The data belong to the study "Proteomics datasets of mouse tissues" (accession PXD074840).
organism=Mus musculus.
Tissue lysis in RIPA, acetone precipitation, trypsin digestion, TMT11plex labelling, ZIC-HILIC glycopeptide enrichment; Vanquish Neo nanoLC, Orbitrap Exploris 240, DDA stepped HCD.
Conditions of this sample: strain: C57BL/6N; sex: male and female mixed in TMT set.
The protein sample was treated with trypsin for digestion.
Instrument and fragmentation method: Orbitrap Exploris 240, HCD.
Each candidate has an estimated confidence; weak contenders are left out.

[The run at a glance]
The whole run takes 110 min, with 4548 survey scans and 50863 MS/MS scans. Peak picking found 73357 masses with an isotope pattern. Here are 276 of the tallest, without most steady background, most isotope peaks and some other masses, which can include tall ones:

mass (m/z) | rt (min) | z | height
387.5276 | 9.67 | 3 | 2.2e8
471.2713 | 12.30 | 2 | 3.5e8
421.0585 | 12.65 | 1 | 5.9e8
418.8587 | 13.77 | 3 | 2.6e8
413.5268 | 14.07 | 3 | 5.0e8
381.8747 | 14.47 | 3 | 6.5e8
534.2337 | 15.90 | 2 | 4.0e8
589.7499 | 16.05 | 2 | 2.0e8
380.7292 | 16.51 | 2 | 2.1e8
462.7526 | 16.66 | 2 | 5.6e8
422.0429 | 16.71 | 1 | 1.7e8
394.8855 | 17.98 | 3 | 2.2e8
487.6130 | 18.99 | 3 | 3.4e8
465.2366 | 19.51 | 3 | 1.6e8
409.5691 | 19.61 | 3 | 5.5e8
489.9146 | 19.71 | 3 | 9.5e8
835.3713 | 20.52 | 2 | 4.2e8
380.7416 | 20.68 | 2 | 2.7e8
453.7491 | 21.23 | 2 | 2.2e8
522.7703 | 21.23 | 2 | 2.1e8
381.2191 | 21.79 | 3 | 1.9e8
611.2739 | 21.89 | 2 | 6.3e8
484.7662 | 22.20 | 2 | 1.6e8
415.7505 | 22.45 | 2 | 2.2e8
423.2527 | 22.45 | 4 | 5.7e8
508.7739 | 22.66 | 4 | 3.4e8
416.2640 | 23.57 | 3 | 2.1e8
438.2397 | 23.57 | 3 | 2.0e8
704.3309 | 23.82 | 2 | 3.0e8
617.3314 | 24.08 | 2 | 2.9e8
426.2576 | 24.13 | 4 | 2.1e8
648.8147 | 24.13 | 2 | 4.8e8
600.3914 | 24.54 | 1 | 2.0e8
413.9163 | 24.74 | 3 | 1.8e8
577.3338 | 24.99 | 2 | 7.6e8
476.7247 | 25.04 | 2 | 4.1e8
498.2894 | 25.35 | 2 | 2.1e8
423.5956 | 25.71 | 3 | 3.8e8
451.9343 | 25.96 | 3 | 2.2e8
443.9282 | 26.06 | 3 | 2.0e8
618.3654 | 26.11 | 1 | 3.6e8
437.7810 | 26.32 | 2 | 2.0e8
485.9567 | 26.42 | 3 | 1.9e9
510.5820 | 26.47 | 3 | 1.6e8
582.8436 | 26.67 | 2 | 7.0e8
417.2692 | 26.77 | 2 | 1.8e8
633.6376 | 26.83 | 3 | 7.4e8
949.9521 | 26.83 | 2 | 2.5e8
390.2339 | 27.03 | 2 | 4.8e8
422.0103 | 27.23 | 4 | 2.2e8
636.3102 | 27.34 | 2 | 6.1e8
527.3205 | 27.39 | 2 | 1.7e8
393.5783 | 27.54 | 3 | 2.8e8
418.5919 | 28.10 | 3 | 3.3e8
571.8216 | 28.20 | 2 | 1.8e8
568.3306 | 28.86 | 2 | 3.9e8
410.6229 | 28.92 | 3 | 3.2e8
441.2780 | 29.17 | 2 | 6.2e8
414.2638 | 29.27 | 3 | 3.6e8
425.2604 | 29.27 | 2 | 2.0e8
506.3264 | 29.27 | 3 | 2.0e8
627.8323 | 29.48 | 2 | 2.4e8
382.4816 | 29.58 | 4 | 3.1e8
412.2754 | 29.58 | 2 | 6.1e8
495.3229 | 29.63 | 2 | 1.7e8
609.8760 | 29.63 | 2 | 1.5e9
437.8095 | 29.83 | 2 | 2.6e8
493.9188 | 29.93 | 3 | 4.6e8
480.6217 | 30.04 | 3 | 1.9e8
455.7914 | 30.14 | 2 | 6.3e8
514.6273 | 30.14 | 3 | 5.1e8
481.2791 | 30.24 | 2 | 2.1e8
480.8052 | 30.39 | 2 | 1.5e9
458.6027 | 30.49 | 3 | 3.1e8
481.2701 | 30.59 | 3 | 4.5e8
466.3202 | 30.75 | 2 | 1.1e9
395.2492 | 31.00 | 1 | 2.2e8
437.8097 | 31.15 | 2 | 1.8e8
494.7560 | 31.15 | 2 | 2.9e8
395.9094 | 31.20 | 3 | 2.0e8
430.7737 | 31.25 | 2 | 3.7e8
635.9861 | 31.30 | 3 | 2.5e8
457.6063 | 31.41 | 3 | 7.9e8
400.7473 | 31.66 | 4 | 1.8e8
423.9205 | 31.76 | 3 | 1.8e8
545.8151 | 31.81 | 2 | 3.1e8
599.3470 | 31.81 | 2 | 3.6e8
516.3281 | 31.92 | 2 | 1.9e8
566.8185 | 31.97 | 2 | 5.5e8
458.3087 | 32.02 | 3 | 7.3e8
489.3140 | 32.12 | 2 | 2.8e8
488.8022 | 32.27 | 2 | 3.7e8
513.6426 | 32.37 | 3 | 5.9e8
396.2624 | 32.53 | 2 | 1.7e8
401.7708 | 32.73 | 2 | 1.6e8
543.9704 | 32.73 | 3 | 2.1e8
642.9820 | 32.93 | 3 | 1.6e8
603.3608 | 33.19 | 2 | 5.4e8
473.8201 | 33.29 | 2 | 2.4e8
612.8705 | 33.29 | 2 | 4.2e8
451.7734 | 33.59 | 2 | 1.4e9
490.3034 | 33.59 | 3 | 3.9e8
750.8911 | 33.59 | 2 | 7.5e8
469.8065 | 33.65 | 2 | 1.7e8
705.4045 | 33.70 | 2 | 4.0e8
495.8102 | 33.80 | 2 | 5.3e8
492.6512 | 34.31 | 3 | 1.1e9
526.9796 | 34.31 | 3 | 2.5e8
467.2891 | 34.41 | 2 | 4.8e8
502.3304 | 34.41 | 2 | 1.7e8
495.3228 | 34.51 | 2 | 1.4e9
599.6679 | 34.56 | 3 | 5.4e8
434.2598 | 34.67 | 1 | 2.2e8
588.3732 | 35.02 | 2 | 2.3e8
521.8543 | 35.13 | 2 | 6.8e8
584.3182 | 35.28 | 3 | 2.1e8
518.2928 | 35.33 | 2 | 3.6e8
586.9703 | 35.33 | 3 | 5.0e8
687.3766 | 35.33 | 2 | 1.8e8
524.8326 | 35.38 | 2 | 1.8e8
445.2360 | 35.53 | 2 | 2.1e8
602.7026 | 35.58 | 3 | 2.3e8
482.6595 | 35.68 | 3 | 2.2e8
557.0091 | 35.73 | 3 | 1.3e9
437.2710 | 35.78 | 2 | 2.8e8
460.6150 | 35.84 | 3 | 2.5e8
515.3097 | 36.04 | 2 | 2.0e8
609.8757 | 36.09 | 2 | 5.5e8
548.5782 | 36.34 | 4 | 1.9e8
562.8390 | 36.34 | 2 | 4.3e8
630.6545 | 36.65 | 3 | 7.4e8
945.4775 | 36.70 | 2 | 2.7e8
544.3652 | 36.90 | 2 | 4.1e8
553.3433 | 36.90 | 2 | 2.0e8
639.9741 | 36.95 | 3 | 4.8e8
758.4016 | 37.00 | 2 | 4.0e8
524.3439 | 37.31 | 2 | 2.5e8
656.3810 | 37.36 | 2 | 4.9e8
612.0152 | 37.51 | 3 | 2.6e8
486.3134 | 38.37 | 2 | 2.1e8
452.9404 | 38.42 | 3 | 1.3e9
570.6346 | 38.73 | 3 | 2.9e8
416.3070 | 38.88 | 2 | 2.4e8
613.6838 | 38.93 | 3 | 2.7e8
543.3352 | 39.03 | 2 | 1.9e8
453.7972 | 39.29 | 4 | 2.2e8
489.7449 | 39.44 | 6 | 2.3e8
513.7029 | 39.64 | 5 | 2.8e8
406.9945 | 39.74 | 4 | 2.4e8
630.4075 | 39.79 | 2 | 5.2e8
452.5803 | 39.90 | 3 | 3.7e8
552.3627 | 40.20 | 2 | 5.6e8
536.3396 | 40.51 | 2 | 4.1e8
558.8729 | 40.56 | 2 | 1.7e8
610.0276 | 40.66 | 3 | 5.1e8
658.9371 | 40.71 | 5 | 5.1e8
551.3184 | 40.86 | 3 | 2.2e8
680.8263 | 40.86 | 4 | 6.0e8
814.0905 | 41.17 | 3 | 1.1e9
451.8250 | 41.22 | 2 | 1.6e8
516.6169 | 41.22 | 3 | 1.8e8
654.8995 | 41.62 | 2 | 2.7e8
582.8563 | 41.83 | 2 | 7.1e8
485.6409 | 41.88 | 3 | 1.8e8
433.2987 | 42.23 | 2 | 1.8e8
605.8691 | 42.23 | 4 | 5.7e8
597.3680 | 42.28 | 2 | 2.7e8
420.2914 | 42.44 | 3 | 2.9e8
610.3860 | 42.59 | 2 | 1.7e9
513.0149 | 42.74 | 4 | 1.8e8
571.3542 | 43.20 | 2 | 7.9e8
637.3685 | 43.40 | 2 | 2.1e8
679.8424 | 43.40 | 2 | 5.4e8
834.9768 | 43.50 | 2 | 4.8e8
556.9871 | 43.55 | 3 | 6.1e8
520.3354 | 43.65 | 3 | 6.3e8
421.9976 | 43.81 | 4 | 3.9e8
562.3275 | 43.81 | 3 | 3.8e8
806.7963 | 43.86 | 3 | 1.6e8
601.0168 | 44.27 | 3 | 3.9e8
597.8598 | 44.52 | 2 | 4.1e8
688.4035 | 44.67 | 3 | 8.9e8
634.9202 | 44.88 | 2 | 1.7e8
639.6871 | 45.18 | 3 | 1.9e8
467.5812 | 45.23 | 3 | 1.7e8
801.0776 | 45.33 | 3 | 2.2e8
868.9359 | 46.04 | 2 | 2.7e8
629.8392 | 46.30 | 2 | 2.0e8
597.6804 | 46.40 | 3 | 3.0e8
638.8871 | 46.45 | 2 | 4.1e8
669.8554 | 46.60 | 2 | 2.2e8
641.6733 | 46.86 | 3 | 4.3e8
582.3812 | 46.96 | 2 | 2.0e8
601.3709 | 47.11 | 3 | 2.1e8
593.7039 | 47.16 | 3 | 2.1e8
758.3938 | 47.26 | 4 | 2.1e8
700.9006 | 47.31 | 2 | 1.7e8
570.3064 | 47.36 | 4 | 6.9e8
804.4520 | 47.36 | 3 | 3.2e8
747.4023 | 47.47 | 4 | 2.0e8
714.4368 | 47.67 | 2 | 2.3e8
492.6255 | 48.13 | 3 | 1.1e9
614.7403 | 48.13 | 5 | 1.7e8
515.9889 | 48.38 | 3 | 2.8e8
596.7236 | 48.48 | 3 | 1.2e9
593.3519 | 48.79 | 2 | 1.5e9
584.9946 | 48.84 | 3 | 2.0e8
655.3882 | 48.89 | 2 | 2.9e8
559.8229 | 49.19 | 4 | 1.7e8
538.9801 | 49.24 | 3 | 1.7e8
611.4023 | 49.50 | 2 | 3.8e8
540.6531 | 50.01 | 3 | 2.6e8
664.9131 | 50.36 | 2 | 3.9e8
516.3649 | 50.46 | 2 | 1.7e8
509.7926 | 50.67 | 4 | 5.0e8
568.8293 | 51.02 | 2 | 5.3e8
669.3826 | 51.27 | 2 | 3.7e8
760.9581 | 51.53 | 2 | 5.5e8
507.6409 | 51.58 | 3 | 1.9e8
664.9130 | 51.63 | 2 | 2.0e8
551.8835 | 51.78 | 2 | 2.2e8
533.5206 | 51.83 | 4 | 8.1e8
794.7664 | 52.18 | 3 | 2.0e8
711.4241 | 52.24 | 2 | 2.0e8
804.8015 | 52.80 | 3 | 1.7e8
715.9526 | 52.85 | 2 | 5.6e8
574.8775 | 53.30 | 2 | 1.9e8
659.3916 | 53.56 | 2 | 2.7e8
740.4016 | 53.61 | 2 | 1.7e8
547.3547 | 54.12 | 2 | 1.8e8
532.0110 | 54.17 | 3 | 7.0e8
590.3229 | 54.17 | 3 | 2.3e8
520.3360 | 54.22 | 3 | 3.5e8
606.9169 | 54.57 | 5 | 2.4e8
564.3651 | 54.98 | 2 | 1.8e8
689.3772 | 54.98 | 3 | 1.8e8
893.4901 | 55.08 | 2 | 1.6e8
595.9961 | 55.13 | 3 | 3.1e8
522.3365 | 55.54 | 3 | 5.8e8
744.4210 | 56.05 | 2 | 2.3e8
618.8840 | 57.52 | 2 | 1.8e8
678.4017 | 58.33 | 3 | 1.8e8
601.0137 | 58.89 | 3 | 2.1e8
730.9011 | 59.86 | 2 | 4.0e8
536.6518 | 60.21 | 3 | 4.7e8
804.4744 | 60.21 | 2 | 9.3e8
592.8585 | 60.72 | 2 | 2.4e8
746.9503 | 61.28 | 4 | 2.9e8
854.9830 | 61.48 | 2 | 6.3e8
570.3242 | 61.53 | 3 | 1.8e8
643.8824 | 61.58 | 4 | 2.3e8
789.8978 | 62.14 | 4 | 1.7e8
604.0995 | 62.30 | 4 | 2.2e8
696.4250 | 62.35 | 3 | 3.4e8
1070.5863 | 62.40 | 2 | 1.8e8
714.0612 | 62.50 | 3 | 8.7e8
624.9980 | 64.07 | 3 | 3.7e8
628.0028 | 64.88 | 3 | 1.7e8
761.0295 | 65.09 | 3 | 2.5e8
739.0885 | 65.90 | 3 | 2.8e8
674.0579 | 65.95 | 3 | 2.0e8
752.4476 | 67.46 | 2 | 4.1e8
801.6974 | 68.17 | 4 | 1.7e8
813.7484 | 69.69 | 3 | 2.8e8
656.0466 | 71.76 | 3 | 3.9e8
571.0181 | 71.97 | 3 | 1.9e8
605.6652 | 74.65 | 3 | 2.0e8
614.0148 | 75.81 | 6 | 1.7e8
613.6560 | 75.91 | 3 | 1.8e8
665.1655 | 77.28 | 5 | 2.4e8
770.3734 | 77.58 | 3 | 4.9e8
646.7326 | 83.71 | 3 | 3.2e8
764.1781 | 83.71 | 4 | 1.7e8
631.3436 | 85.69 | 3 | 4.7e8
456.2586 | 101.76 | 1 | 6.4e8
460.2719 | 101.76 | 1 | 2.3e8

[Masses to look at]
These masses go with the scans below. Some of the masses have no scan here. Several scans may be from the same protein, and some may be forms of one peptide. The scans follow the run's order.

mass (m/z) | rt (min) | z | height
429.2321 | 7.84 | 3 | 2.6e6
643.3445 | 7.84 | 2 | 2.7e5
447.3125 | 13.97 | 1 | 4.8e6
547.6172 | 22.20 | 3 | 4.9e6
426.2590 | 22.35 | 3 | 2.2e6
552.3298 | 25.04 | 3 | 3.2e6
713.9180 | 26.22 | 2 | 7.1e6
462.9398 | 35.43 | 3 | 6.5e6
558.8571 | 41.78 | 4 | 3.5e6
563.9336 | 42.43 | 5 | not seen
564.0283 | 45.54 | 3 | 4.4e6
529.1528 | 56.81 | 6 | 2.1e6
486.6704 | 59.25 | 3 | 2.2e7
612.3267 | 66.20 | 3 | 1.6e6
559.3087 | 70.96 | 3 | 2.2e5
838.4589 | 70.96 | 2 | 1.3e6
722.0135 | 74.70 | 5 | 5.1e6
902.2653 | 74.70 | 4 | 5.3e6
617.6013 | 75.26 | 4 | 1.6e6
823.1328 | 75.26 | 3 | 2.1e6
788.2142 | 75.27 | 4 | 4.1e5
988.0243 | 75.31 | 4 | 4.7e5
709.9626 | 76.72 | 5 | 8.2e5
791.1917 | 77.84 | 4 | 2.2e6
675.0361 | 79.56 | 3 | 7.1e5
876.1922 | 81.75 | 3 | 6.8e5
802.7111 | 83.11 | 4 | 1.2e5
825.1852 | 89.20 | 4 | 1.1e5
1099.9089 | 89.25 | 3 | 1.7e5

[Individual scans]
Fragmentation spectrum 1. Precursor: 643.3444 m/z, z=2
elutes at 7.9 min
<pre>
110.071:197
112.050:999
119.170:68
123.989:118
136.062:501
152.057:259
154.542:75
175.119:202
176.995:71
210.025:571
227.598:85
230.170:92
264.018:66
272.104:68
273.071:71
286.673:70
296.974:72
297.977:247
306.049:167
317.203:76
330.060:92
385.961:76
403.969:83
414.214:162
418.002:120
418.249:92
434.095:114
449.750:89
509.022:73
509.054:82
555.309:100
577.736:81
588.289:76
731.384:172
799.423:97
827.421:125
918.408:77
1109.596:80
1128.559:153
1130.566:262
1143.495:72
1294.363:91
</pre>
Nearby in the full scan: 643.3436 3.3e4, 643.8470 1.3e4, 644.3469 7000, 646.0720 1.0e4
Possible sequences:
1) (+229.16)-STHSGQVQGR (secure, 98%)
Annotation: y1 (175.12); y7 (731.38); b1 (317.20); b2 (418.25); b3 (555.31); b6 (827.42); b6++ (414.21); a6 (799.42); imm(H) (110.07); whole tag (230.17)

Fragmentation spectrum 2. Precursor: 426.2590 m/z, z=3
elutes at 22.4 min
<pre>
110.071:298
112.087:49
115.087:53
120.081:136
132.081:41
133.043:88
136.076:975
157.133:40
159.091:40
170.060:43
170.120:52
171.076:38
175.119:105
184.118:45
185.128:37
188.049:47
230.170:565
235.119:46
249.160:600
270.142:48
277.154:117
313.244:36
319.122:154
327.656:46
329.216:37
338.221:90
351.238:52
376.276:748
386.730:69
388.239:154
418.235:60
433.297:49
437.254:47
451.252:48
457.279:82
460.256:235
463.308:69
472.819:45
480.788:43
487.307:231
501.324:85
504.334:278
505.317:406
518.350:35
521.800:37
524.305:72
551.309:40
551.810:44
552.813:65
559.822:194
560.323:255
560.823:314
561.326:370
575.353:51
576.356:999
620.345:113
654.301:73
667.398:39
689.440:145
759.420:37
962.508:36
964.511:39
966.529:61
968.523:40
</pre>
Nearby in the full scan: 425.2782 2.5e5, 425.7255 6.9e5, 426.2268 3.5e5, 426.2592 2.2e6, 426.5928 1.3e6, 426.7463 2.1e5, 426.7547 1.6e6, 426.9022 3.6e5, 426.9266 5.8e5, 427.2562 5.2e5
Possible sequences:
1) (+229.16)-SALRDEK(+229.16) (secure, 99%)
Annotation: y1 (376.28); y2 (505.32); y3 (620.35); y6++ (480.79); b2 (388.24); b3 (501.32); b4++ (329.22); b5++ (386.73); b6++ (451.25); y2-H2O (487.31); y4-NH3 (759.42); imm(R-NH3) (112.09); whole tag (230.17)

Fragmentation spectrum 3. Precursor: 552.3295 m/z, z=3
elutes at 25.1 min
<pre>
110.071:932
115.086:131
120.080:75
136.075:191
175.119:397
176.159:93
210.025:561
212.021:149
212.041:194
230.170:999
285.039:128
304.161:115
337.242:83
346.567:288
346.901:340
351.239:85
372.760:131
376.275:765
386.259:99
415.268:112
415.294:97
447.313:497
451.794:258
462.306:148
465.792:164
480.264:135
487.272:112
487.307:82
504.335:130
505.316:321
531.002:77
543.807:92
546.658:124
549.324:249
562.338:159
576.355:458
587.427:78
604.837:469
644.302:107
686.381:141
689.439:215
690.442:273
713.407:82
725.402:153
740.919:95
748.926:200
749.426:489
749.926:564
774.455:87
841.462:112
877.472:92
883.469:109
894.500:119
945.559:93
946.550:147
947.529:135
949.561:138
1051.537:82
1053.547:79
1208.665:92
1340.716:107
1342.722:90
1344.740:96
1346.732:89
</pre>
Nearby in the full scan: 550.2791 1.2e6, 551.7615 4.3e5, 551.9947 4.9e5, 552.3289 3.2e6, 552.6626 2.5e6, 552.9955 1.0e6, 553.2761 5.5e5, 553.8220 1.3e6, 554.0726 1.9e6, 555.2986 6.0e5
Possible sequences:
1) (+229.16)-K(+229.16)NAGTYDAK(+229.16) (secure, 99%)
Annotation: y1 (376.28); y2 (447.31); y3 (562.34); y4 (725.40); y6 (883.47); b1 (587.43); b2++ (351.24); b4++ (415.27); b5++ (465.79); b7 (1208.67); b7++ (604.84); precursor-NH3+++ (546.66); imm(Y) (136.08); whole tag (230.17)

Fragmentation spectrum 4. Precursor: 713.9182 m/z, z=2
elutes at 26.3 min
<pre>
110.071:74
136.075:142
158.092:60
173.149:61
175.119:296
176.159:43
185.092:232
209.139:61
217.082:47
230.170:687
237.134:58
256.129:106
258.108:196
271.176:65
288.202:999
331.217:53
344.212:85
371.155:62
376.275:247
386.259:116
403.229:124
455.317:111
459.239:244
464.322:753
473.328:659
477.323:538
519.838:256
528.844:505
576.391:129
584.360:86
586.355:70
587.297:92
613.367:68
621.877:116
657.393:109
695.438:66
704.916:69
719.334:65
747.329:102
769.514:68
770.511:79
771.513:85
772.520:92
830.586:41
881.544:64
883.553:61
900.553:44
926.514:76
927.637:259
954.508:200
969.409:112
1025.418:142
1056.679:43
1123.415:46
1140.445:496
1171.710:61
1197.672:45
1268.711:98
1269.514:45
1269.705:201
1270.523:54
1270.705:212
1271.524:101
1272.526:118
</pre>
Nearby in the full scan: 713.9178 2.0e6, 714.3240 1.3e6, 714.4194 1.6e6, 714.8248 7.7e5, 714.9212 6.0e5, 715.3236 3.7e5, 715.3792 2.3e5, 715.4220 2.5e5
Possible sequences:
1) (+42.01)-AAADEPK(+229.16)PK(+229.16) (secure, 99%)
Annotation: y1 (376.28); y2 (473.33); y3 (830.59); y4 (927.64); y4++ (464.32); y5 (1056.68); y5++ (528.84); y6 (1171.71); y6++ (586.36); y7++ (621.88); y8++ (657.39); b2 (185.09); b3 (256.13); b4 (371.16); b7 (954.51); y2-H2O (455.32); y5-H2O++ (519.84); y7-NH3++ (613.37); a7 (926.51); precursor-H2O++ (704.92); internal AAD (258.11); internal EPK(+229.16) (584.36); whole tag (230.17)

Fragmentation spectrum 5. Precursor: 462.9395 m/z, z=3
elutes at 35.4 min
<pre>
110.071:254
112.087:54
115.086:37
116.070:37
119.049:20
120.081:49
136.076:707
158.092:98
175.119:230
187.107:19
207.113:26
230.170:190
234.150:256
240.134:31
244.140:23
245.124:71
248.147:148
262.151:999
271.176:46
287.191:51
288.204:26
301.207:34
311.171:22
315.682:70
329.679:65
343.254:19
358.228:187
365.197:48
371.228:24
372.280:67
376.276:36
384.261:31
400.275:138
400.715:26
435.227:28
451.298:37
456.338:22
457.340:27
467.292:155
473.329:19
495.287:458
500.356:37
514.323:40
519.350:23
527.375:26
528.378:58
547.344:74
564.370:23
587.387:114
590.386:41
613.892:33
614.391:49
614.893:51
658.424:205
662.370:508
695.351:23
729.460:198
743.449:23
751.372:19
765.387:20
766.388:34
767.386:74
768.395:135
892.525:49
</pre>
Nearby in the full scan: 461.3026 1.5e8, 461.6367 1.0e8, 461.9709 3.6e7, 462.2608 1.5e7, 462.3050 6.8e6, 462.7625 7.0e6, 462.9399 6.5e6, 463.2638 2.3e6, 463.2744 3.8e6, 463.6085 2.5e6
Possible sequences:
1) (+229.16)-AGHYAASVIIR (secure, 99%)
Annotation: y1 (175.12); y2 (288.20); y4 (500.36); y5 (587.39); y6 (658.42); y7 (729.46); y8 (892.53); b1 (301.21); b2 (358.23); b3 (495.29); b3++ (248.15); b4++ (329.68); b5++ (365.20); b6++ (400.72); y1-NH3 (158.09); y2-NH3 (271.18); y3-NH3 (384.26); b7-H2O++ (435.23); a3 (467.29); internal SV (187.11); internal ASVI (371.23); imm(H) (110.07); imm(R-NH3) (112.09); imm(Y) (136.08); whole tag (230.17)

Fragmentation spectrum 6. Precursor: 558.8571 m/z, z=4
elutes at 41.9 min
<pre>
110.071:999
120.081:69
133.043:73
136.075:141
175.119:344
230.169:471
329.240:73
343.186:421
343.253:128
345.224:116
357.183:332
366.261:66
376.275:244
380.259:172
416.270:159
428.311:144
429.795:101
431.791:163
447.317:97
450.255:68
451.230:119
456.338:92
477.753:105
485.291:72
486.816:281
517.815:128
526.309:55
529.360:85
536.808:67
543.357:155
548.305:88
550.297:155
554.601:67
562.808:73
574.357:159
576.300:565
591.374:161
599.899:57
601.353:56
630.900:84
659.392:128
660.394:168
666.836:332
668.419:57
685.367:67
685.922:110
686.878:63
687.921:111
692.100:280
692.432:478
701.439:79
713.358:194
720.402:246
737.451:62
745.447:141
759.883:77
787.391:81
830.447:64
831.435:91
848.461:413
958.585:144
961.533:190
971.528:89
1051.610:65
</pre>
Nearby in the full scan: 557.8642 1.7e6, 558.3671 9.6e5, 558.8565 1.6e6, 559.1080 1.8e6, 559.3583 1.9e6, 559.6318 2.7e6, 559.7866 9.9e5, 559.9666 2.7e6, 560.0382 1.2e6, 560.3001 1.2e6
Possible sequences:
1) (+229.16)-K(+229.16)ATVNLLGDEK(+229.16)K(+229.16) (secure, 99%)
Annotation: y1 (376.28); y3++ (431.79); y5++ (517.82); y6++ (574.36); y7++ (630.90); y8++ (687.92); y9++ (737.45); b3++ (380.26); b4++ (429.80); b5++ (486.82); b6++ (543.36); b7++ (599.90); b9++ (685.92); precursor-NH3++++ (554.60); whole tag (230.17)

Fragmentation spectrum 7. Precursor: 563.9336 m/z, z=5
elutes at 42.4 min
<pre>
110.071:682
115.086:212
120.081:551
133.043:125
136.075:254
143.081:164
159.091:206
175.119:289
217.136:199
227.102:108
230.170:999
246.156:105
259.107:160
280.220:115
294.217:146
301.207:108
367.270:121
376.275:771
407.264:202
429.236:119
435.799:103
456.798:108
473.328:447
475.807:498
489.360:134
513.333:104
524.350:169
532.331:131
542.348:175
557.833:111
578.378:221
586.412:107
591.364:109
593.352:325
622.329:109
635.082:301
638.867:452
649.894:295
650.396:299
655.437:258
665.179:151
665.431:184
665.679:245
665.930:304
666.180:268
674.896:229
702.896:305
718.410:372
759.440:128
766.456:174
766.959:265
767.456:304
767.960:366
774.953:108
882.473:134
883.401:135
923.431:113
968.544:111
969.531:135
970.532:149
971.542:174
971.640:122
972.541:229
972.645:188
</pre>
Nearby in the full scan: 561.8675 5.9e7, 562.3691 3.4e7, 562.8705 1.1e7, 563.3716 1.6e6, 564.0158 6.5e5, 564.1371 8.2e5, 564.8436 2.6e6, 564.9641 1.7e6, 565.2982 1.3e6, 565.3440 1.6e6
Possible sequences:
1) (+229.16)-YSLK(+229.16)PNDQILAEDK(+229.16)HK(+229.16) (secure, 99%)
Annotation: y1 (376.28); y2 (513.33); y3++ (435.80); y5++ (557.83); y7++ (649.89); b3 (593.35); b4++ (475.81); b7++ (638.87); b8++ (702.90); b9++ (759.44); internal SLK(+229.16)P (655.44); imm(H) (110.07); imm(Y) (136.08); whole tag (230.17); y7++ iso1 (650.40)

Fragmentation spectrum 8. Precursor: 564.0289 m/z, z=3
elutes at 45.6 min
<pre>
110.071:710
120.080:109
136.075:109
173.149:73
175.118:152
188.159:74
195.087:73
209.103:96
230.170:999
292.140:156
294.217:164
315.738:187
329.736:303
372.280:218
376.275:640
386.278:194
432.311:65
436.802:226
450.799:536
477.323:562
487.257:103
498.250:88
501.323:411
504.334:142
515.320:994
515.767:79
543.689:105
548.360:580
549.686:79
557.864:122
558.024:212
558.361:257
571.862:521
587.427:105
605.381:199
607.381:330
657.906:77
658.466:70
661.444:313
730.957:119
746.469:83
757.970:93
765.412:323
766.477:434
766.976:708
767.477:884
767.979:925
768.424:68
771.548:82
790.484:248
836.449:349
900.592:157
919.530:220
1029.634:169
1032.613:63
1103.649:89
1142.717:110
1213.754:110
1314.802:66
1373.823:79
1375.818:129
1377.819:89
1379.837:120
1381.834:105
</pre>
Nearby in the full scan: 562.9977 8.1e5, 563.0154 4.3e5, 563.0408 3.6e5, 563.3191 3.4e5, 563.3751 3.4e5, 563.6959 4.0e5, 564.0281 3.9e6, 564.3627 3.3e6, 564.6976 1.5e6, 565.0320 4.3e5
Possible sequences:
1) (+229.16)-K(+229.16)ALEELATK(+229.16) (secure, 99%)
Annotation: y1 (376.28); y2 (477.32); y3 (548.36); y4 (661.44); y5 (790.48); y6 (919.53); y7 (1032.61); y8 (1103.65); b1 (587.43); b1++ (294.22); b2 (658.47); b2++ (329.74); b3 (771.55); b3++ (386.28); b4 (900.59); b4++ (450.80); b5 (1029.63); b5++ (515.32); b6 (1142.72); b6++ (571.86); b7 (1213.75); b7++ (607.38); b8 (1314.80); b8++ (657.91); precursor-H2O+++ (558.02); whole tag (230.17); precursor-H2O+++ iso1 (558.36)

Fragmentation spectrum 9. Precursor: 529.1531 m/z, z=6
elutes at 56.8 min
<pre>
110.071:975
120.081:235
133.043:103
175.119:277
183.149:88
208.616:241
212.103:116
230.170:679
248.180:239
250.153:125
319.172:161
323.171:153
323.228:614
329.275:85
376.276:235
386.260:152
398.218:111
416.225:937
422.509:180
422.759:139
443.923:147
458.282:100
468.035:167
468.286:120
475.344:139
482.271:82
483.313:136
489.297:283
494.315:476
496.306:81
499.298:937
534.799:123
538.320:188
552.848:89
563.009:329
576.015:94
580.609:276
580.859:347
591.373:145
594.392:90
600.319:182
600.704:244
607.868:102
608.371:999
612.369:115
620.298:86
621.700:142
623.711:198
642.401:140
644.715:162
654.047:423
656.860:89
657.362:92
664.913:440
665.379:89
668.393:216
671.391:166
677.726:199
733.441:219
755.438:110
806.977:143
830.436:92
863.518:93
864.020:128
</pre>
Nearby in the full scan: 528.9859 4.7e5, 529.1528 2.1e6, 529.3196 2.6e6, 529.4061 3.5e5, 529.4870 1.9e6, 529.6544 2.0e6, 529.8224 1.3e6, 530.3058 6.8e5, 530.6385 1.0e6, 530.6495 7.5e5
Possible sequences:
1) (+229.16)-TK(+229.16)IEGLDIHFIHVK(+229.16)PPQLPSGR (secure, 99%)
Annotation: y1 (175.12); y3 (319.17); y4 (416.23); y4++ (208.62); y6 (657.36); b5++ (494.32); b7++ (608.37); b8++ (664.91); b9++ (733.44); b9+++ (489.30); b10++ (806.98); b10+++ (538.32); b11++ (863.52); b11+++ (576.02); b12+++ (621.70); y4-H2O (398.22); internal PPQ (323.17); internal HVK(+229.16) (594.39); imm(H) (110.07); imm(F) (120.08); whole tag (230.17); b11++ iso1 (864.02)

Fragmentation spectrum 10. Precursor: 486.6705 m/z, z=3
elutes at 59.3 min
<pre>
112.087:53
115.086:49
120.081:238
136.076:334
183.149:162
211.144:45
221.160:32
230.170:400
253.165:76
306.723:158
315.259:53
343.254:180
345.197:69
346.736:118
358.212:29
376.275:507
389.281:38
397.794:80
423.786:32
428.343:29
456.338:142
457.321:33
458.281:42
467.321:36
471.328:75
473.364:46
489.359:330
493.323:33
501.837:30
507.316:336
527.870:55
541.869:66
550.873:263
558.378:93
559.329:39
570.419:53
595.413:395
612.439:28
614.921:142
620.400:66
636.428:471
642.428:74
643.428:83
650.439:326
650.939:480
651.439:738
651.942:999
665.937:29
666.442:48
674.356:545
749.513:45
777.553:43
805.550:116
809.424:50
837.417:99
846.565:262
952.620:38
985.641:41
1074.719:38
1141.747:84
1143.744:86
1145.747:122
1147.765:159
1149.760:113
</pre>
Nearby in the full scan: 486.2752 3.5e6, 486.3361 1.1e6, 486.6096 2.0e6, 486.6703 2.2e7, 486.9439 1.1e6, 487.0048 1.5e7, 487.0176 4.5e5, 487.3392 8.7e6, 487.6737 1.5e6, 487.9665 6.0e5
Possible sequences:
1) (+229.16)-IIRPIFLK(+229.16) (secure, 98%)
Annotation: y1 (376.28); y2 (489.36); y3 (636.43); y4 (749.51); y5 (846.57); y5++ (423.79); y6++ (501.84); y7++ (558.38); b1 (343.25); b2 (456.34); b3 (612.44); b3++ (306.72); b7++ (541.87); y6-NH3 (985.64); y6-NH3++ (493.32); b3-NH3 (595.41); b4-NH3++ (346.74); b5-NH3 (805.55); b6-NH3 (952.62); a1 (315.26); a2 (428.34); internal PIF (358.21); imm(R-NH3) (112.09); imm(F) (120.08); whole tag (230.17)

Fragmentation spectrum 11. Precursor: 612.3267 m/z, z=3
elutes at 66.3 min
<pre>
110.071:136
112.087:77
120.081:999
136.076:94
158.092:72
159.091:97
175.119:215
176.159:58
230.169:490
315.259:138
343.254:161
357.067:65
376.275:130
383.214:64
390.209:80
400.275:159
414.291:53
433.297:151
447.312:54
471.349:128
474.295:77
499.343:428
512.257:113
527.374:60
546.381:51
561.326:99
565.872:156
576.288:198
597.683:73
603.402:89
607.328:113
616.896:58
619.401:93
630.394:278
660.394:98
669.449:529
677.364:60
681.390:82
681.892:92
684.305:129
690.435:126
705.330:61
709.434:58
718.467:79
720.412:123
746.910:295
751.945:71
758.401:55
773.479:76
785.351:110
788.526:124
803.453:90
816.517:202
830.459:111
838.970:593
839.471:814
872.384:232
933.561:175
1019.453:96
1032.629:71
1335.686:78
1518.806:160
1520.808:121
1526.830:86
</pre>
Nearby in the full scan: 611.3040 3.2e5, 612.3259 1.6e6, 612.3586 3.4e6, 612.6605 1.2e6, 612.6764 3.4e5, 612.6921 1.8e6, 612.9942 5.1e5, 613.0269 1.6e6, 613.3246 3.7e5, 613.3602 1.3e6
Possible sequences:
1) (+229.16)-LGVLGFFSTGDEHAR (secure, 99%)
Annotation: y1 (175.12); y3 (383.21); y4 (512.26); y6 (684.31); y7 (785.35); y8 (872.38); y9 (1019.45); b1 (343.25); b2 (400.28); b3 (499.34); b5 (669.45); b6 (816.52); y1-NH3 (158.09); a1 (315.26); a3 (471.35); a6 (788.53); imm(H) (110.07); imm(R-NH3) (112.09); imm(F) (120.08); whole tag (230.17)
Further peaks fit a co-eluting peptide: (+229.16)-IMSVIK(+229.16)EWGTGR, 3+, precursor 612.36. Ions: y4 (390.21); b2 (474.30); b3 (561.33); y5 (576.29); b4 (660.39); y6 (705.33); b5 (773.48)

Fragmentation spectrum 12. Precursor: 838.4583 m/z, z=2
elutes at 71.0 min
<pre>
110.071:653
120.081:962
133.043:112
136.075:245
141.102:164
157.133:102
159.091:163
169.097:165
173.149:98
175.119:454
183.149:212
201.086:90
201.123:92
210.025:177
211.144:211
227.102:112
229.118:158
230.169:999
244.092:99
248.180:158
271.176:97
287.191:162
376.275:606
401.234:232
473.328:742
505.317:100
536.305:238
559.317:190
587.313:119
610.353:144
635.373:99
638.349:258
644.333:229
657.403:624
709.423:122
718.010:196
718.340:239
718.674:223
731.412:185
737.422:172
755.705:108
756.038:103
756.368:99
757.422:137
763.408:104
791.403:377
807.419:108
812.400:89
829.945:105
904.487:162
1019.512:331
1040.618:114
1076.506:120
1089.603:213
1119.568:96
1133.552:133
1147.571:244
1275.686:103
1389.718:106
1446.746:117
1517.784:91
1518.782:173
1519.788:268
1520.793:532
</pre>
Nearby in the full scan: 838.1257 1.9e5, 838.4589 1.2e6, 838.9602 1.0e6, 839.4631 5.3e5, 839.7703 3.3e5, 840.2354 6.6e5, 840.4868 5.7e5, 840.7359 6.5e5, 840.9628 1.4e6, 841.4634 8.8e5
Possible sequences:
1) (+229.16)-GNWGFLDQVAALR (secure, 99%)
Annotation: y1 (175.12); y6 (657.40); y10 (1089.60); y11 (1275.69); y11++ (638.35); y12 (1389.72); b1 (287.19); b2 (401.23); b3 (587.31); b4 (644.33); b5 (791.40); b6 (904.49); b7 (1019.51); b8 (1147.57); y2-NH3 (271.18); y10-H2O++ (536.31); a3 (559.32); a5 (763.41); a8 (1119.57); precursor-NH3++ (829.95); imm(F) (120.08); imm(W) (159.09); whole tag (230.17)

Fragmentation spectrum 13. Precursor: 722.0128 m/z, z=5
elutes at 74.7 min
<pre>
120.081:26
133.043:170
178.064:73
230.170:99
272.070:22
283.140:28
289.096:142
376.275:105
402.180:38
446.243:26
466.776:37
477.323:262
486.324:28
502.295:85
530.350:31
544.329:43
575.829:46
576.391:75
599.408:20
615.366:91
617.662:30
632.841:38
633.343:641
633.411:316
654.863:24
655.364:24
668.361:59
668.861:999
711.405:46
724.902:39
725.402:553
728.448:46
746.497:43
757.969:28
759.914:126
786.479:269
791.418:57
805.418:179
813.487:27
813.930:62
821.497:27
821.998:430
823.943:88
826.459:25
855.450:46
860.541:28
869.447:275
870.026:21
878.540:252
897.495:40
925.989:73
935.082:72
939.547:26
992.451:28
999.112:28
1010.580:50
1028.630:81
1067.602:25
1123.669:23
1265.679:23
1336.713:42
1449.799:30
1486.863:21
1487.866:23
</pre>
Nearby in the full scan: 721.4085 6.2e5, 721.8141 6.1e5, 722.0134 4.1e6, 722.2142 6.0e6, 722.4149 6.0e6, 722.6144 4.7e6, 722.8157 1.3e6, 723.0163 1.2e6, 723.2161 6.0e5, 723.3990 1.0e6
Possible sequences:
1) (+229.16)-SK(+229.16)EEAFDAIC(+57.02)QLIAGK(+229.16)EPANIGVTK(+229.16) (secure, 99%)
Annotation: y1 (376.28); y2 (477.32); y3 (576.39); y4 (633.41); y5 (746.50); y6 (860.54); y8 (1028.63); y10++ (757.97); y11++ (786.48); y12++ (822.00); y13++ (878.54); y14++ (935.08); y15++ (999.11); b4++ (466.78); b5++ (502.30); b6++ (575.83); b7 (1265.68); b7++ (633.34); b8 (1336.71); b8++ (668.86); b9 (1449.80); b9++ (725.40); b10++ (805.42); b11++ (869.45); b12++ (925.99); y12-NH3++ (813.49); y13-NH3++ (870.03); internal PAN (283.14); internal C(+57.02)Q (289.10); internal IC(+57.02)Q (402.18); internal AGK(+229.16) (486.32); internal GK(+229.16)E (544.33); internal IAGK(+229.16) (599.41); internal AGK(+229.16)E (615.37); imm(F) (120.08); imm(C(cam)) (133.04); whole tag (230.17)

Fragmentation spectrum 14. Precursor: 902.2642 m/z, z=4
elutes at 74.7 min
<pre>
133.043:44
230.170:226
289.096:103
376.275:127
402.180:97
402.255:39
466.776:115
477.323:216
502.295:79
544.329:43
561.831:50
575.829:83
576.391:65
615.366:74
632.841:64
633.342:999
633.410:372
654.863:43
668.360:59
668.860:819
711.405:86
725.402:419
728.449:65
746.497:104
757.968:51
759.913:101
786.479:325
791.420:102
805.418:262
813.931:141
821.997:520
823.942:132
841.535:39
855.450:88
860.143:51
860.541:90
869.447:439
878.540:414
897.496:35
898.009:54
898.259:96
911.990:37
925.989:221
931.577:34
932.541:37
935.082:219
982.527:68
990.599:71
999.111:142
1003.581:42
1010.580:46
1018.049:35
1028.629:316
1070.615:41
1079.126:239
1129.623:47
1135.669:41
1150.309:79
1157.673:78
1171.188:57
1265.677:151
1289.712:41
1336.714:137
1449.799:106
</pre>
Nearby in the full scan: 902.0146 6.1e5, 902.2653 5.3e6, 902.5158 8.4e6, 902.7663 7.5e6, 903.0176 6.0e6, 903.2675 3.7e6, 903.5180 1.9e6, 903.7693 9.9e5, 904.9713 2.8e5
Same neutral mass as scan 13, at another charge and at about the same time. Recurring here: that scan's y6, y8, y10++, y11++, y12++, y13++, y14++ and y15++.
Possible sequences:
1) (+229.16)-SK(+229.16)EEAFDAIC(+57.02)QLIAGK(+229.16)EPANIGVTK(+229.16) (secure, 99%)
Annotation: y1 (376.28); y2 (477.32); y3 (576.39); y4 (633.41); y5 (746.50); y6 (860.54); y7 (931.58); y8 (1028.63); y9 (1157.67); y10++ (757.97); y11++ (786.48); y12++ (822.00); y13++ (878.54); y14++ (935.08); y15++ (999.11); y16++ (1079.13); y17++ (1135.67); y18++ (1171.19); b3++ (402.26); b4 (932.54); b4++ (466.78); b5 (1003.58); b5++ (502.30); b6++ (575.83); b7 (1265.68); b7++ (633.34); b8 (1336.71); b8++ (668.86); b9 (1449.80); b9++ (725.40); b10++ (805.42); b11++ (869.45); b12++ (925.99); b13++ (982.53); b14++ (1018.05); b17++ (1289.71); b17+++ (860.14); y15-NH3++ (990.60); y16-NH3++ (1070.62); precursor-NH3++++ (898.01); internal C(+57.02)Q (289.10); internal IC(+57.02)Q (402.18); internal GK(+229.16)E (544.33); internal AGK(+229.16)E (615.37); imm(C(cam)) (133.04); whole tag (230.17); precursor-NH3++++ iso1 (898.26)

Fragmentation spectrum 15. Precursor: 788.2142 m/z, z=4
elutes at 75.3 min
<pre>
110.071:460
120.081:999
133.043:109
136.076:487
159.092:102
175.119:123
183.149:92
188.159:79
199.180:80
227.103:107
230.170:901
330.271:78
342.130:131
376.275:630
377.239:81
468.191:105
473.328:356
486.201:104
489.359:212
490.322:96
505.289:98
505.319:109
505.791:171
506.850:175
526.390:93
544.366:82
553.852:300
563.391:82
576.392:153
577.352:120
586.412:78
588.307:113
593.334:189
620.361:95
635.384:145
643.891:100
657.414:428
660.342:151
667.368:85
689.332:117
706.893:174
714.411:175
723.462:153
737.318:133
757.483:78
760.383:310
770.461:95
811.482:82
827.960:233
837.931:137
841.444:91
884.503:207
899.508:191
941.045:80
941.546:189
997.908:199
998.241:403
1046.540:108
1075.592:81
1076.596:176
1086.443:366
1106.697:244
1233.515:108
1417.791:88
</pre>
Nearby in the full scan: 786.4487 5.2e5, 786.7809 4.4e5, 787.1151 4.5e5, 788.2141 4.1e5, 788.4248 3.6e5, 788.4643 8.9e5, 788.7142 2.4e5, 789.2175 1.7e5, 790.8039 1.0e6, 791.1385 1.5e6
Possible sequences:
1) (+229.16)-FLGYTEK(+229.16)DLELLYPFK(+229.16)EK(+229.16) (secure, 99%)
Annotation: y1 (376.28); y2 (505.32); y5 (1106.70); y5++ (553.85); y6++ (635.38); b1 (377.24); b2 (490.32); b8++ (706.89); b10++ (827.96); b11++ (884.50); b12++ (941.05); imm(F) (120.08); imm(Y) (136.08); whole tag (230.17)

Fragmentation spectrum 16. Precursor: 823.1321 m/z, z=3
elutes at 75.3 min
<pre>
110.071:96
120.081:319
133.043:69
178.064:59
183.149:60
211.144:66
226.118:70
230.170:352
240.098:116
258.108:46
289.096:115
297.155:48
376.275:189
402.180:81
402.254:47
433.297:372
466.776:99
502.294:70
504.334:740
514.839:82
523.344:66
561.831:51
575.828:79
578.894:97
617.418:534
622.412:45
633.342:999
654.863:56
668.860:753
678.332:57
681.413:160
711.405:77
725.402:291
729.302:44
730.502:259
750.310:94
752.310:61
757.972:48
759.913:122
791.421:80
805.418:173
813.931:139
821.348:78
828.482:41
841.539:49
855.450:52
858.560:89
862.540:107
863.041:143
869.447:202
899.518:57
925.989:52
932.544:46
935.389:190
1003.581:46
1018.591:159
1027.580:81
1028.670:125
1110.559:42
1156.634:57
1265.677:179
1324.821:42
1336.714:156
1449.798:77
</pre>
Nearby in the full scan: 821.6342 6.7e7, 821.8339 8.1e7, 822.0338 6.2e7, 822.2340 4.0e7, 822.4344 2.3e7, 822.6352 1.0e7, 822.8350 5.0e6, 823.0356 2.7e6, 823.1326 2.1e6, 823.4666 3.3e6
Against scan 13, the neutral mass is about 1138.65 Da lighter. Recurring here: that scan's b8, b8++, b9, b9++, b10++, b11++, b12++ and y1.
Possible sequences:
1) (+229.16)-SK(+229.16)EEAFDAIC(+57.02)QLIAGK(+229.16) (secure, 99%)
Annotation: y1 (376.28); y2 (433.30); y3 (504.33); y4 (617.42); y5 (730.50); y6 (858.56); y7 (1018.59); b3++ (402.25); b4 (932.54); b4++ (466.78); b5 (1003.58); b5++ (502.29); b6++ (575.83); b7 (1265.68); b7++ (633.34); b8 (1336.71); b8++ (668.86); b9 (1449.80); b9++ (725.40); b10++ (805.42); b11++ (869.45); b12++ (925.99); y6-NH3 (841.54); y12-NH3++ (759.91); internal C(+57.02)Q (289.10); internal IC(+57.02)Q (402.18); imm(F) (120.08); imm(C(cam)) (133.04); whole tag (230.17)

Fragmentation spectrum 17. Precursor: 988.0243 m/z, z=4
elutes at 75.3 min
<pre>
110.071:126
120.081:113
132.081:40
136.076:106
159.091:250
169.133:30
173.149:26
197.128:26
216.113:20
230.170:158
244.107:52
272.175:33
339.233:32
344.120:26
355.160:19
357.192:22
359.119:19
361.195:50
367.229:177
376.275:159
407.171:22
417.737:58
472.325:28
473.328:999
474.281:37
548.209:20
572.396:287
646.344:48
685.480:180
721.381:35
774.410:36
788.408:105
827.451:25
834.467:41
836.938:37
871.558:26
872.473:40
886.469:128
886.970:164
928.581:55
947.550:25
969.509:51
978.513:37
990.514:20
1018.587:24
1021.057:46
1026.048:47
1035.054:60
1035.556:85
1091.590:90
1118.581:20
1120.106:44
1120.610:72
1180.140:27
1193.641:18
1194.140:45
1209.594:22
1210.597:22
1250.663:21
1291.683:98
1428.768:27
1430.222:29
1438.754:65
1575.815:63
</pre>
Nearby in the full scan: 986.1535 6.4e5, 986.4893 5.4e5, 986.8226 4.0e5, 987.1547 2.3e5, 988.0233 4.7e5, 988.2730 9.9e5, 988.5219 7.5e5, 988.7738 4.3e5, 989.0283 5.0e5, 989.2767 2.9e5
Possible sequences:
1) (+229.16)-HPQELLASADFHPVPSIIGFNNDEYGWIVPK(+229.16) (secure, 99%)
Annotation: y1 (376.28); y2 (473.33); y3 (572.40); y4 (685.48); y5 (871.56); y6 (928.58); b1 (367.23); b4 (721.38); b4++ (361.20); b5 (834.47); b5++ (417.74); b6 (947.55); b6++ (474.28); b7 (1018.59); b10 (1291.68); b10++ (646.34); b11 (1438.75); b12 (1575.82); b12++ (788.41); b13++ (836.94); b14++ (886.47); b16++ (978.51); b17++ (1035.05); b18++ (1091.59); b19++ (1120.11); b20++ (1193.64); b21++ (1250.66); b16-H2O++ (969.51); b17-H2O++ (1026.05); a1 (339.23); internal PV-CO (169.13); internal PV (197.13); internal GW-CO (216.11); internal GW (244.11); internal NND (344.12); internal PQE (355.16); internal GWI (357.19); internal NDE (359.12); internal YGW (407.17); imm(H) (110.07); imm(F) (120.08); imm(Y) (136.08); imm(W) (159.09); whole tag (230.17); b14++ iso1 (886.97); b17++ iso1 (1035.56); b19++ iso1 (1120.61); b20++ iso1 (1194.14)

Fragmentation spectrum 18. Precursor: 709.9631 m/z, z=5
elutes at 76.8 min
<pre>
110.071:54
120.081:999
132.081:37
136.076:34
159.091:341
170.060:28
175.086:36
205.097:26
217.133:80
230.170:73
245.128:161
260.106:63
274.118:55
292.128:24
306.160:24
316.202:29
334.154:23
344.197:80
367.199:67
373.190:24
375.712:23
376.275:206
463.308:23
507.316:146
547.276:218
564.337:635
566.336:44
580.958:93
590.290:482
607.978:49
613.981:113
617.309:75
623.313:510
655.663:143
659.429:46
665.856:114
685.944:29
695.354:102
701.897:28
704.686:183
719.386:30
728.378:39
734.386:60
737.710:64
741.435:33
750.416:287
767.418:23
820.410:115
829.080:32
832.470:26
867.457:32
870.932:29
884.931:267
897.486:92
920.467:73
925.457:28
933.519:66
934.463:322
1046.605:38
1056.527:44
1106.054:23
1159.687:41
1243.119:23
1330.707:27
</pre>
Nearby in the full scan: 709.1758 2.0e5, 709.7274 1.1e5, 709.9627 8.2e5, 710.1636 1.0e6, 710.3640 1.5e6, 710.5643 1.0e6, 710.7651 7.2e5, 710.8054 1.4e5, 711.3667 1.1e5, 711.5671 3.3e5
Possible sequences:
1) (+229.16)-DVRPPHVNADHGDEVPFVFGSFFWGMK(+229.16) (secure, 99%)
Annotation: y1 (376.28); y2 (507.32); y3 (564.34); y4 (750.42); y4++ (375.71); y5 (897.49); b10 (1330.71); b10++ (665.86); b11++ (734.39); b13++ (820.41); b13+++ (547.28); b14++ (884.93); b14+++ (590.29); b15++ (934.46); b15+++ (623.31); b16+++ (655.66); b17++ (1056.53); b17+++ (704.69); b18++ (1106.05); b18+++ (737.71); y4-NH3++ (367.20); b15-H2O++ (925.46); internal FG (205.10); internal PF-CO (217.13); internal PF (245.13); internal FGS-H2O (274.12); internal FGS (292.13); internal FW-CO (306.16); internal FW (334.15); internal VPF (344.20); imm(H) (110.07); imm(F) (120.08); imm(W) (159.09); whole tag (230.17)

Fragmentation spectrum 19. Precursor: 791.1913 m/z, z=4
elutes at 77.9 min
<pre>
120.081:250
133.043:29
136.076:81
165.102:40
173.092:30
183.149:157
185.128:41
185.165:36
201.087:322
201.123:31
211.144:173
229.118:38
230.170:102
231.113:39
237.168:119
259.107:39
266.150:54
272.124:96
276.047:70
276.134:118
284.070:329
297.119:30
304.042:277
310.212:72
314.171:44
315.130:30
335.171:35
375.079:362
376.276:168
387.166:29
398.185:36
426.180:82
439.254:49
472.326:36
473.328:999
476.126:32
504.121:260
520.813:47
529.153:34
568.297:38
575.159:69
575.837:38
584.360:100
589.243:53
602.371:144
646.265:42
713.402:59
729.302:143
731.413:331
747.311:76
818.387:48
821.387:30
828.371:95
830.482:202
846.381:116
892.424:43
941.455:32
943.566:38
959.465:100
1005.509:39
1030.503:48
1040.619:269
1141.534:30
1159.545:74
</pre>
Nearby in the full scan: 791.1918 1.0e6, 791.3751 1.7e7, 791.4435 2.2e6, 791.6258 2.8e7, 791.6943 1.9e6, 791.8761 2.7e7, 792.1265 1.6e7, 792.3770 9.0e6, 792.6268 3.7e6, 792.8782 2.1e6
Compared with scan 13, this peptide measures about 444.29 Da lighter. The peaks in common include scan 13's y1. Shifted by that mass: scan 13's b7 to 821.39 (b5 here), b8 to 892.42 (b6 here), b9 to 1005.51 (b7 here).
Possible sequences:
1) (+229.16)-EEAFDAIC(+57.02)QLIAGK(+229.16)EPANIGVTK(+229.16) (uncertain, 60%)
Annotation: y1 (376.28); b5 (821.39); b6 (892.42); b7 (1005.51); imm(F) (120.08); imm(C(cam)) (133.04); whole tag (230.17)

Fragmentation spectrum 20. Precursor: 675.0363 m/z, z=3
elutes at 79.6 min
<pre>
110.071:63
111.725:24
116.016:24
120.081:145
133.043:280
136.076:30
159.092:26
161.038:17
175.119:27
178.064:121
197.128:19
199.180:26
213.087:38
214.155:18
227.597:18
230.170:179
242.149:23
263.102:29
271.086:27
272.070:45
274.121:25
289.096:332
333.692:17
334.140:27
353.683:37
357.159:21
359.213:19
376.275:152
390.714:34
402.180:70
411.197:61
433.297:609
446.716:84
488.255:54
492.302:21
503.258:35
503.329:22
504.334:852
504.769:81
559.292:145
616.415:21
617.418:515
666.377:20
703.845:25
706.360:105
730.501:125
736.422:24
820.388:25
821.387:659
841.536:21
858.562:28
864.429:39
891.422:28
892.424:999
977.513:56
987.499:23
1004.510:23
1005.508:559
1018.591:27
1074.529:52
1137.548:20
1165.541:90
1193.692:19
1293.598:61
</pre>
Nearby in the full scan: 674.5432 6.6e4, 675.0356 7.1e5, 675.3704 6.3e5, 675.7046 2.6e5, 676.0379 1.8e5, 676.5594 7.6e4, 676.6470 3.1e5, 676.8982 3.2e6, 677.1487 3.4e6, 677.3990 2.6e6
Compared with scan 16, the neutral mass is about 444.29 Da lighter. Shared peaks include scan 16's y1, y2, y3, y4, y5, y6 and y7. Shifted by that mass: that scan's b4 to 488.26 (b2 here), b5 to 559.29 (b3 here), b7 to 821.39 (b5 here), b8 to 892.42 (b6 here), b9 to 1005.51 (b7 here).
Possible sequences:
1) (+229.16)-EEAFDAIC(+57.02)QLIAGK(+229.16) (secure, 99%)
Annotation: y1 (376.28); y2 (433.30); y3 (504.33); y4 (617.42); y5 (730.50); y6 (858.56); y7 (1018.59); b1 (359.21); b2 (488.26); b3 (559.29); b4 (706.36); b5 (821.39); b6 (892.42); b7 (1005.51); b8 (1165.54); b9 (1293.60); y6-NH3 (841.54); b7-H2O (987.50); a6 (864.43); a7 (977.51); a8 (1137.55); internal QL-CO (214.16); internal QL (242.15); internal FD (263.10); internal IC(+57.02) (274.12); internal C(+57.02)Q (289.10); internal AFD (334.14); internal IC(+57.02)Q (402.18); imm(F) (120.08); imm(C(cam)) (133.04); whole tag (230.17)

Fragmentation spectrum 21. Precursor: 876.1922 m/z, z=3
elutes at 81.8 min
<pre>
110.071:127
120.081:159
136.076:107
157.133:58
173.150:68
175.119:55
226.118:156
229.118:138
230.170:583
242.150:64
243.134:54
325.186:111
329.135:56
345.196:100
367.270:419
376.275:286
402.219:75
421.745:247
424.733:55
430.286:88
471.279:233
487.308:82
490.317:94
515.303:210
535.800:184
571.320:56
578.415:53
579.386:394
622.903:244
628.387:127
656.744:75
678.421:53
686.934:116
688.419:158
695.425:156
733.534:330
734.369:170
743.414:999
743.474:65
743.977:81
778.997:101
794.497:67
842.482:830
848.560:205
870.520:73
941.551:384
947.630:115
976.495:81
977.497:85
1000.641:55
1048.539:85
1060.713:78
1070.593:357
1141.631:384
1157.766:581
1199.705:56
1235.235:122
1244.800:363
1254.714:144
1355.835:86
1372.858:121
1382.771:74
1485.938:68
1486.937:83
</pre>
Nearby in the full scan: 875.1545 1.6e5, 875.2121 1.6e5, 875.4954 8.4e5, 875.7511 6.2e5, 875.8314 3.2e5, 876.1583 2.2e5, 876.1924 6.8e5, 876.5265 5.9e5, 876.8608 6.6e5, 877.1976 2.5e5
Possible sequences:
1) (+229.16)-DGLLDVVEALQSPLVDK(+229.16)K(+229.16) (secure, 99%)
Annotation: y1 (376.28); y2 (733.53); y2++ (367.27); y3 (848.56); y4 (947.63); y5 (1060.71); y6 (1157.77); y6++ (579.39); y7 (1244.80); y7++ (622.90); y8 (1372.86); y8++ (686.93); y9 (1485.94); y9++ (743.47); y10++ (779.00); b1 (345.20); b2 (402.22); b3 (515.30); b4 (628.39); b5 (743.41); b6 (842.48); b7 (941.55); b8 (1070.59); b9 (1141.63); b10 (1254.71); b11 (1382.77); y8-NH3 (1355.84); y8-NH3++ (678.42); a3 (487.31); precursor-NH3+++ (870.52); internal LD (229.12); internal LQ (242.15); whole tag (230.17); y9++ iso1 (743.98); y9 iso1 (1486.94)

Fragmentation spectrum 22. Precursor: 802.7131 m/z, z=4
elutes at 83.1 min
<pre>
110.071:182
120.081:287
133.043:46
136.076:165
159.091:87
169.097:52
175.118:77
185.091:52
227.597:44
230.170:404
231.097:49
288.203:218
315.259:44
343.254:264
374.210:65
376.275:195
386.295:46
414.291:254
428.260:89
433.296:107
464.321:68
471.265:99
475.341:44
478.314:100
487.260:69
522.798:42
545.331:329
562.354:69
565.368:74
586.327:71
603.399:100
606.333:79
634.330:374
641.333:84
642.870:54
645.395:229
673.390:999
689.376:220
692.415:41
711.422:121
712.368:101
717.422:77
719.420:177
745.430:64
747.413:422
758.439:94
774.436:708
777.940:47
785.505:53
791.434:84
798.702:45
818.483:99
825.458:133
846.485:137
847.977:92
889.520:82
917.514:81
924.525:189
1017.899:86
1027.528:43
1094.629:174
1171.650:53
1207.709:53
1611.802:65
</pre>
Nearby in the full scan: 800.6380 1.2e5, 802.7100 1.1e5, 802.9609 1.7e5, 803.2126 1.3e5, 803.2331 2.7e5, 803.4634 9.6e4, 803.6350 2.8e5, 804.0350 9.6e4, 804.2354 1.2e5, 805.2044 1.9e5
Possible sequences:
1) (+229.16)-K(+229.16)LVQTTYEC(+57.02)LMQAIDAVK(+229.16)PGVR (probable, 90%)
Annotation: y1 (175.12); y4 (428.26); y7++ (478.31); b4++ (464.32); b6++ (565.37); b8++ (711.42); b9++ (791.43); b10++ (847.98); imm(C(cam)) (133.04); imm(Y) (136.08); whole tag (230.17)

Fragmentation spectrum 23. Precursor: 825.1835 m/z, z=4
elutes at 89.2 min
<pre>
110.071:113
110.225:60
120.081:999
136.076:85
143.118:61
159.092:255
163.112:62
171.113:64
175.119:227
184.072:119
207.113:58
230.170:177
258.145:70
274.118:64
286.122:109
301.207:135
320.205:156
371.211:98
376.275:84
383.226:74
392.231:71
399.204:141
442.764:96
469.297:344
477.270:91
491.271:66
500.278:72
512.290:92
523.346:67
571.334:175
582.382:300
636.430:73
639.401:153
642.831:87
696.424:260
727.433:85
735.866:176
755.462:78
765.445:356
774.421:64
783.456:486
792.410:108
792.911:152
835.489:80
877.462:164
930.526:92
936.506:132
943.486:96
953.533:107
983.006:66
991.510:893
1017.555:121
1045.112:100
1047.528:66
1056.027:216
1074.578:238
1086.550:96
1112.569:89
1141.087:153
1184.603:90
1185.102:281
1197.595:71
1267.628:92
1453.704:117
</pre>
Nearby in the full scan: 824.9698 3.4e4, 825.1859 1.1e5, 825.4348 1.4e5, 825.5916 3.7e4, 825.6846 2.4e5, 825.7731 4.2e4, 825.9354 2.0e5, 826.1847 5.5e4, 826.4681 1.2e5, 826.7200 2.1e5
Possible sequences:
1) (+229.16)-APALGGSFSGLEPMGLLWAMEPERPLWR (secure, 99%)
Annotation: y1 (175.12); y4 (571.33); y5 (727.43); y7 (953.53); y7++ (477.27); y10++ (642.83); y11++ (735.87); y12++ (792.41); y14++ (877.46); y16++ (991.51); y17++ (1056.03); y18++ (1112.57); y19++ (1141.09); y20++ (1184.60); b1 (301.21); b3 (469.30); b4 (582.38); b5 (639.40); b6 (696.42); b7 (783.46); b8 (930.53); b9 (1017.56); b10 (1074.58); y7-NH3 (936.51); y10-NH3 (1267.63); y11-NH3 (1453.70); y16-NH3++ (983.01); y17-NH3++ (1047.53); b7-H2O (765.45); a7 (755.46); internal LG-CO (143.12); internal LG (171.11); internal SGL (258.15); internal PMG (286.12); internal LWA (371.21); internal PMGL (399.20); internal PMGLL (512.29); imm(F) (120.08); imm(W) (159.09); whole tag (230.17); y12++ iso1 (792.91)

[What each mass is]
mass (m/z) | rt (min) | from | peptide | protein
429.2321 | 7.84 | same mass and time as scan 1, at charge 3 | (+229.16)-STHSGQVQGR | Ces2g
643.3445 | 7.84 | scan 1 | (+229.16)-STHSGQVQGR | Ces2g
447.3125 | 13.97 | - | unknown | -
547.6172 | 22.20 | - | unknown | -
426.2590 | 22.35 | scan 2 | (+229.16)-SALRDEK(+229.16) | Acot2
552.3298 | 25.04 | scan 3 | (+229.16)-K(+229.16)NAGTYDAK(+229.16) | Tppp3
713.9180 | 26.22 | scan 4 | (+42.01)-AAADEPK(+229.16)PK(+229.16) | Adk
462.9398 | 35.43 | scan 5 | (+229.16)-AGHYAASVIIR | Adk
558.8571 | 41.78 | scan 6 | (+229.16)-K(+229.16)ATVNLLGDEK(+229.16)K(+229.16) | Reep5
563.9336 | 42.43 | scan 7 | (+229.16)-YSLK(+229.16)PNDQILAEDK(+229.16)HK(+229.16) | Adk
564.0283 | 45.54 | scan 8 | (+229.16)-K(+229.16)ALEELATK(+229.16) | Tppp3
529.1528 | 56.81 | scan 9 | (+229.16)-TK(+229.16)IEGLDIHFIHVK(+229.16)PPQLPSGR | Ephx1
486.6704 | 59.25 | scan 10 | (+229.16)-IIRPIFLK(+229.16) | Reep5
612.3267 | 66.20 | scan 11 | (+229.16)-LGVLGFFSTGDEHAR | Ces2g
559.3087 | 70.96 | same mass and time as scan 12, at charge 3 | (+229.16)-GNWGFLDQVAALR | Ces2g
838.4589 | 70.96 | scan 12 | (+229.16)-GNWGFLDQVAALR | Ces2g
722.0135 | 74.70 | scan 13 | (+229.16)-SK(+229.16)EEAFDAIC(+57.02)QLIAGK(+229.16)EPANIGVTK(+229.16) | Tppp3
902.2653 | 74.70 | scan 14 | (+229.16)-SK(+229.16)EEAFDAIC(+57.02)QLIAGK(+229.16)EPANIGVTK(+229.16) | Tppp3
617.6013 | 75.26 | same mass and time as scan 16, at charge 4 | (+229.16)-SK(+229.16)EEAFDAIC(+57.02)QLIAGK(+229.16) | Tppp3
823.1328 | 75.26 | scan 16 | (+229.16)-SK(+229.16)EEAFDAIC(+57.02)QLIAGK(+229.16) | Tppp3
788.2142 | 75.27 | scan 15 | (+229.16)-FLGYTEK(+229.16)DLELLYPFK(+229.16)EK(+229.16) | Ephx1
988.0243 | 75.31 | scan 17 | (+229.16)-HPQELLASADFHPVPSIIGFNNDEYGWIVPK(+229.16) | Ces2g
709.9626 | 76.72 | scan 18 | (+229.16)-DVRPPHVNADHGDEVPFVFGSFFWGMK(+229.16) | Ces2g
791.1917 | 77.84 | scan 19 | (+229.16)-EEAFDAIC(+57.02)QLIAGK(+229.16)EPANIGVTK(+229.16) (uncertain) | Tppp3, if the peptide is right
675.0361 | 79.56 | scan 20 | (+229.16)-EEAFDAIC(+57.02)QLIAGK(+229.16) | Tppp3
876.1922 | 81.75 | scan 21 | (+229.16)-DGLLDVVEALQSPLVDK(+229.16)K(+229.16) | Acot2
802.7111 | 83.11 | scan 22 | (+229.16)-K(+229.16)LVQTTYEC(+57.02)LMQAIDAVK(+229.16)PGVR | Metap1
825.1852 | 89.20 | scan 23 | (+229.16)-APALGGSFSGLEPMGLLWAMEPERPLWR | Acot2
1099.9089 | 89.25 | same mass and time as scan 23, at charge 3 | (+229.16)-APALGGSFSGLEPMGLLWAMEPERPLWR | Acot2

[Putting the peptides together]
- Scans 1, 11, 12, 17 and 18: 5 peptides of Carboxylic ester hydrolase (Ces2g, E9PV38). These scans cover residues 37-46, 180-207, 323-353 and 448-474 of its 560 residues.
- Scans 2, 21 and 23: 3 peptides of Acyl-coenzyme A thioesterase 2, mitochondrial (Acot2, Q9QYR9). These scans cover residues 77-83, 106-133 and 328-345 of its 453 residues.
- Scans 3, 8, 13, 14, 16 and 20: 5 peptides of Tubulin polymerization-promoting protein family member 3 (Tppp3, Q9CRB6). These scans cover residues 77-85, 91-115 and 165-173 of its 176 residues. Scan 19 may belong here too.
- Scans 4, 5 and 7: 3 peptides of Adenosine kinase (Adk, P55264). These scans cover residues 2-10, 47-62 and 338-348 of its 361 residues.
- Scans 6 and 10: 2 peptides of Receptor expression-enhancing protein (Reep5, G3X8R0). These scans cover residues 140-147 and 176-187 of its 189 residues.
- Scans 9 and 15: 2 peptides of Epoxide hydrolase 1 (Ephx1, Q9D379). These scans cover residues 118-139 and 271-288 of its 455 residues.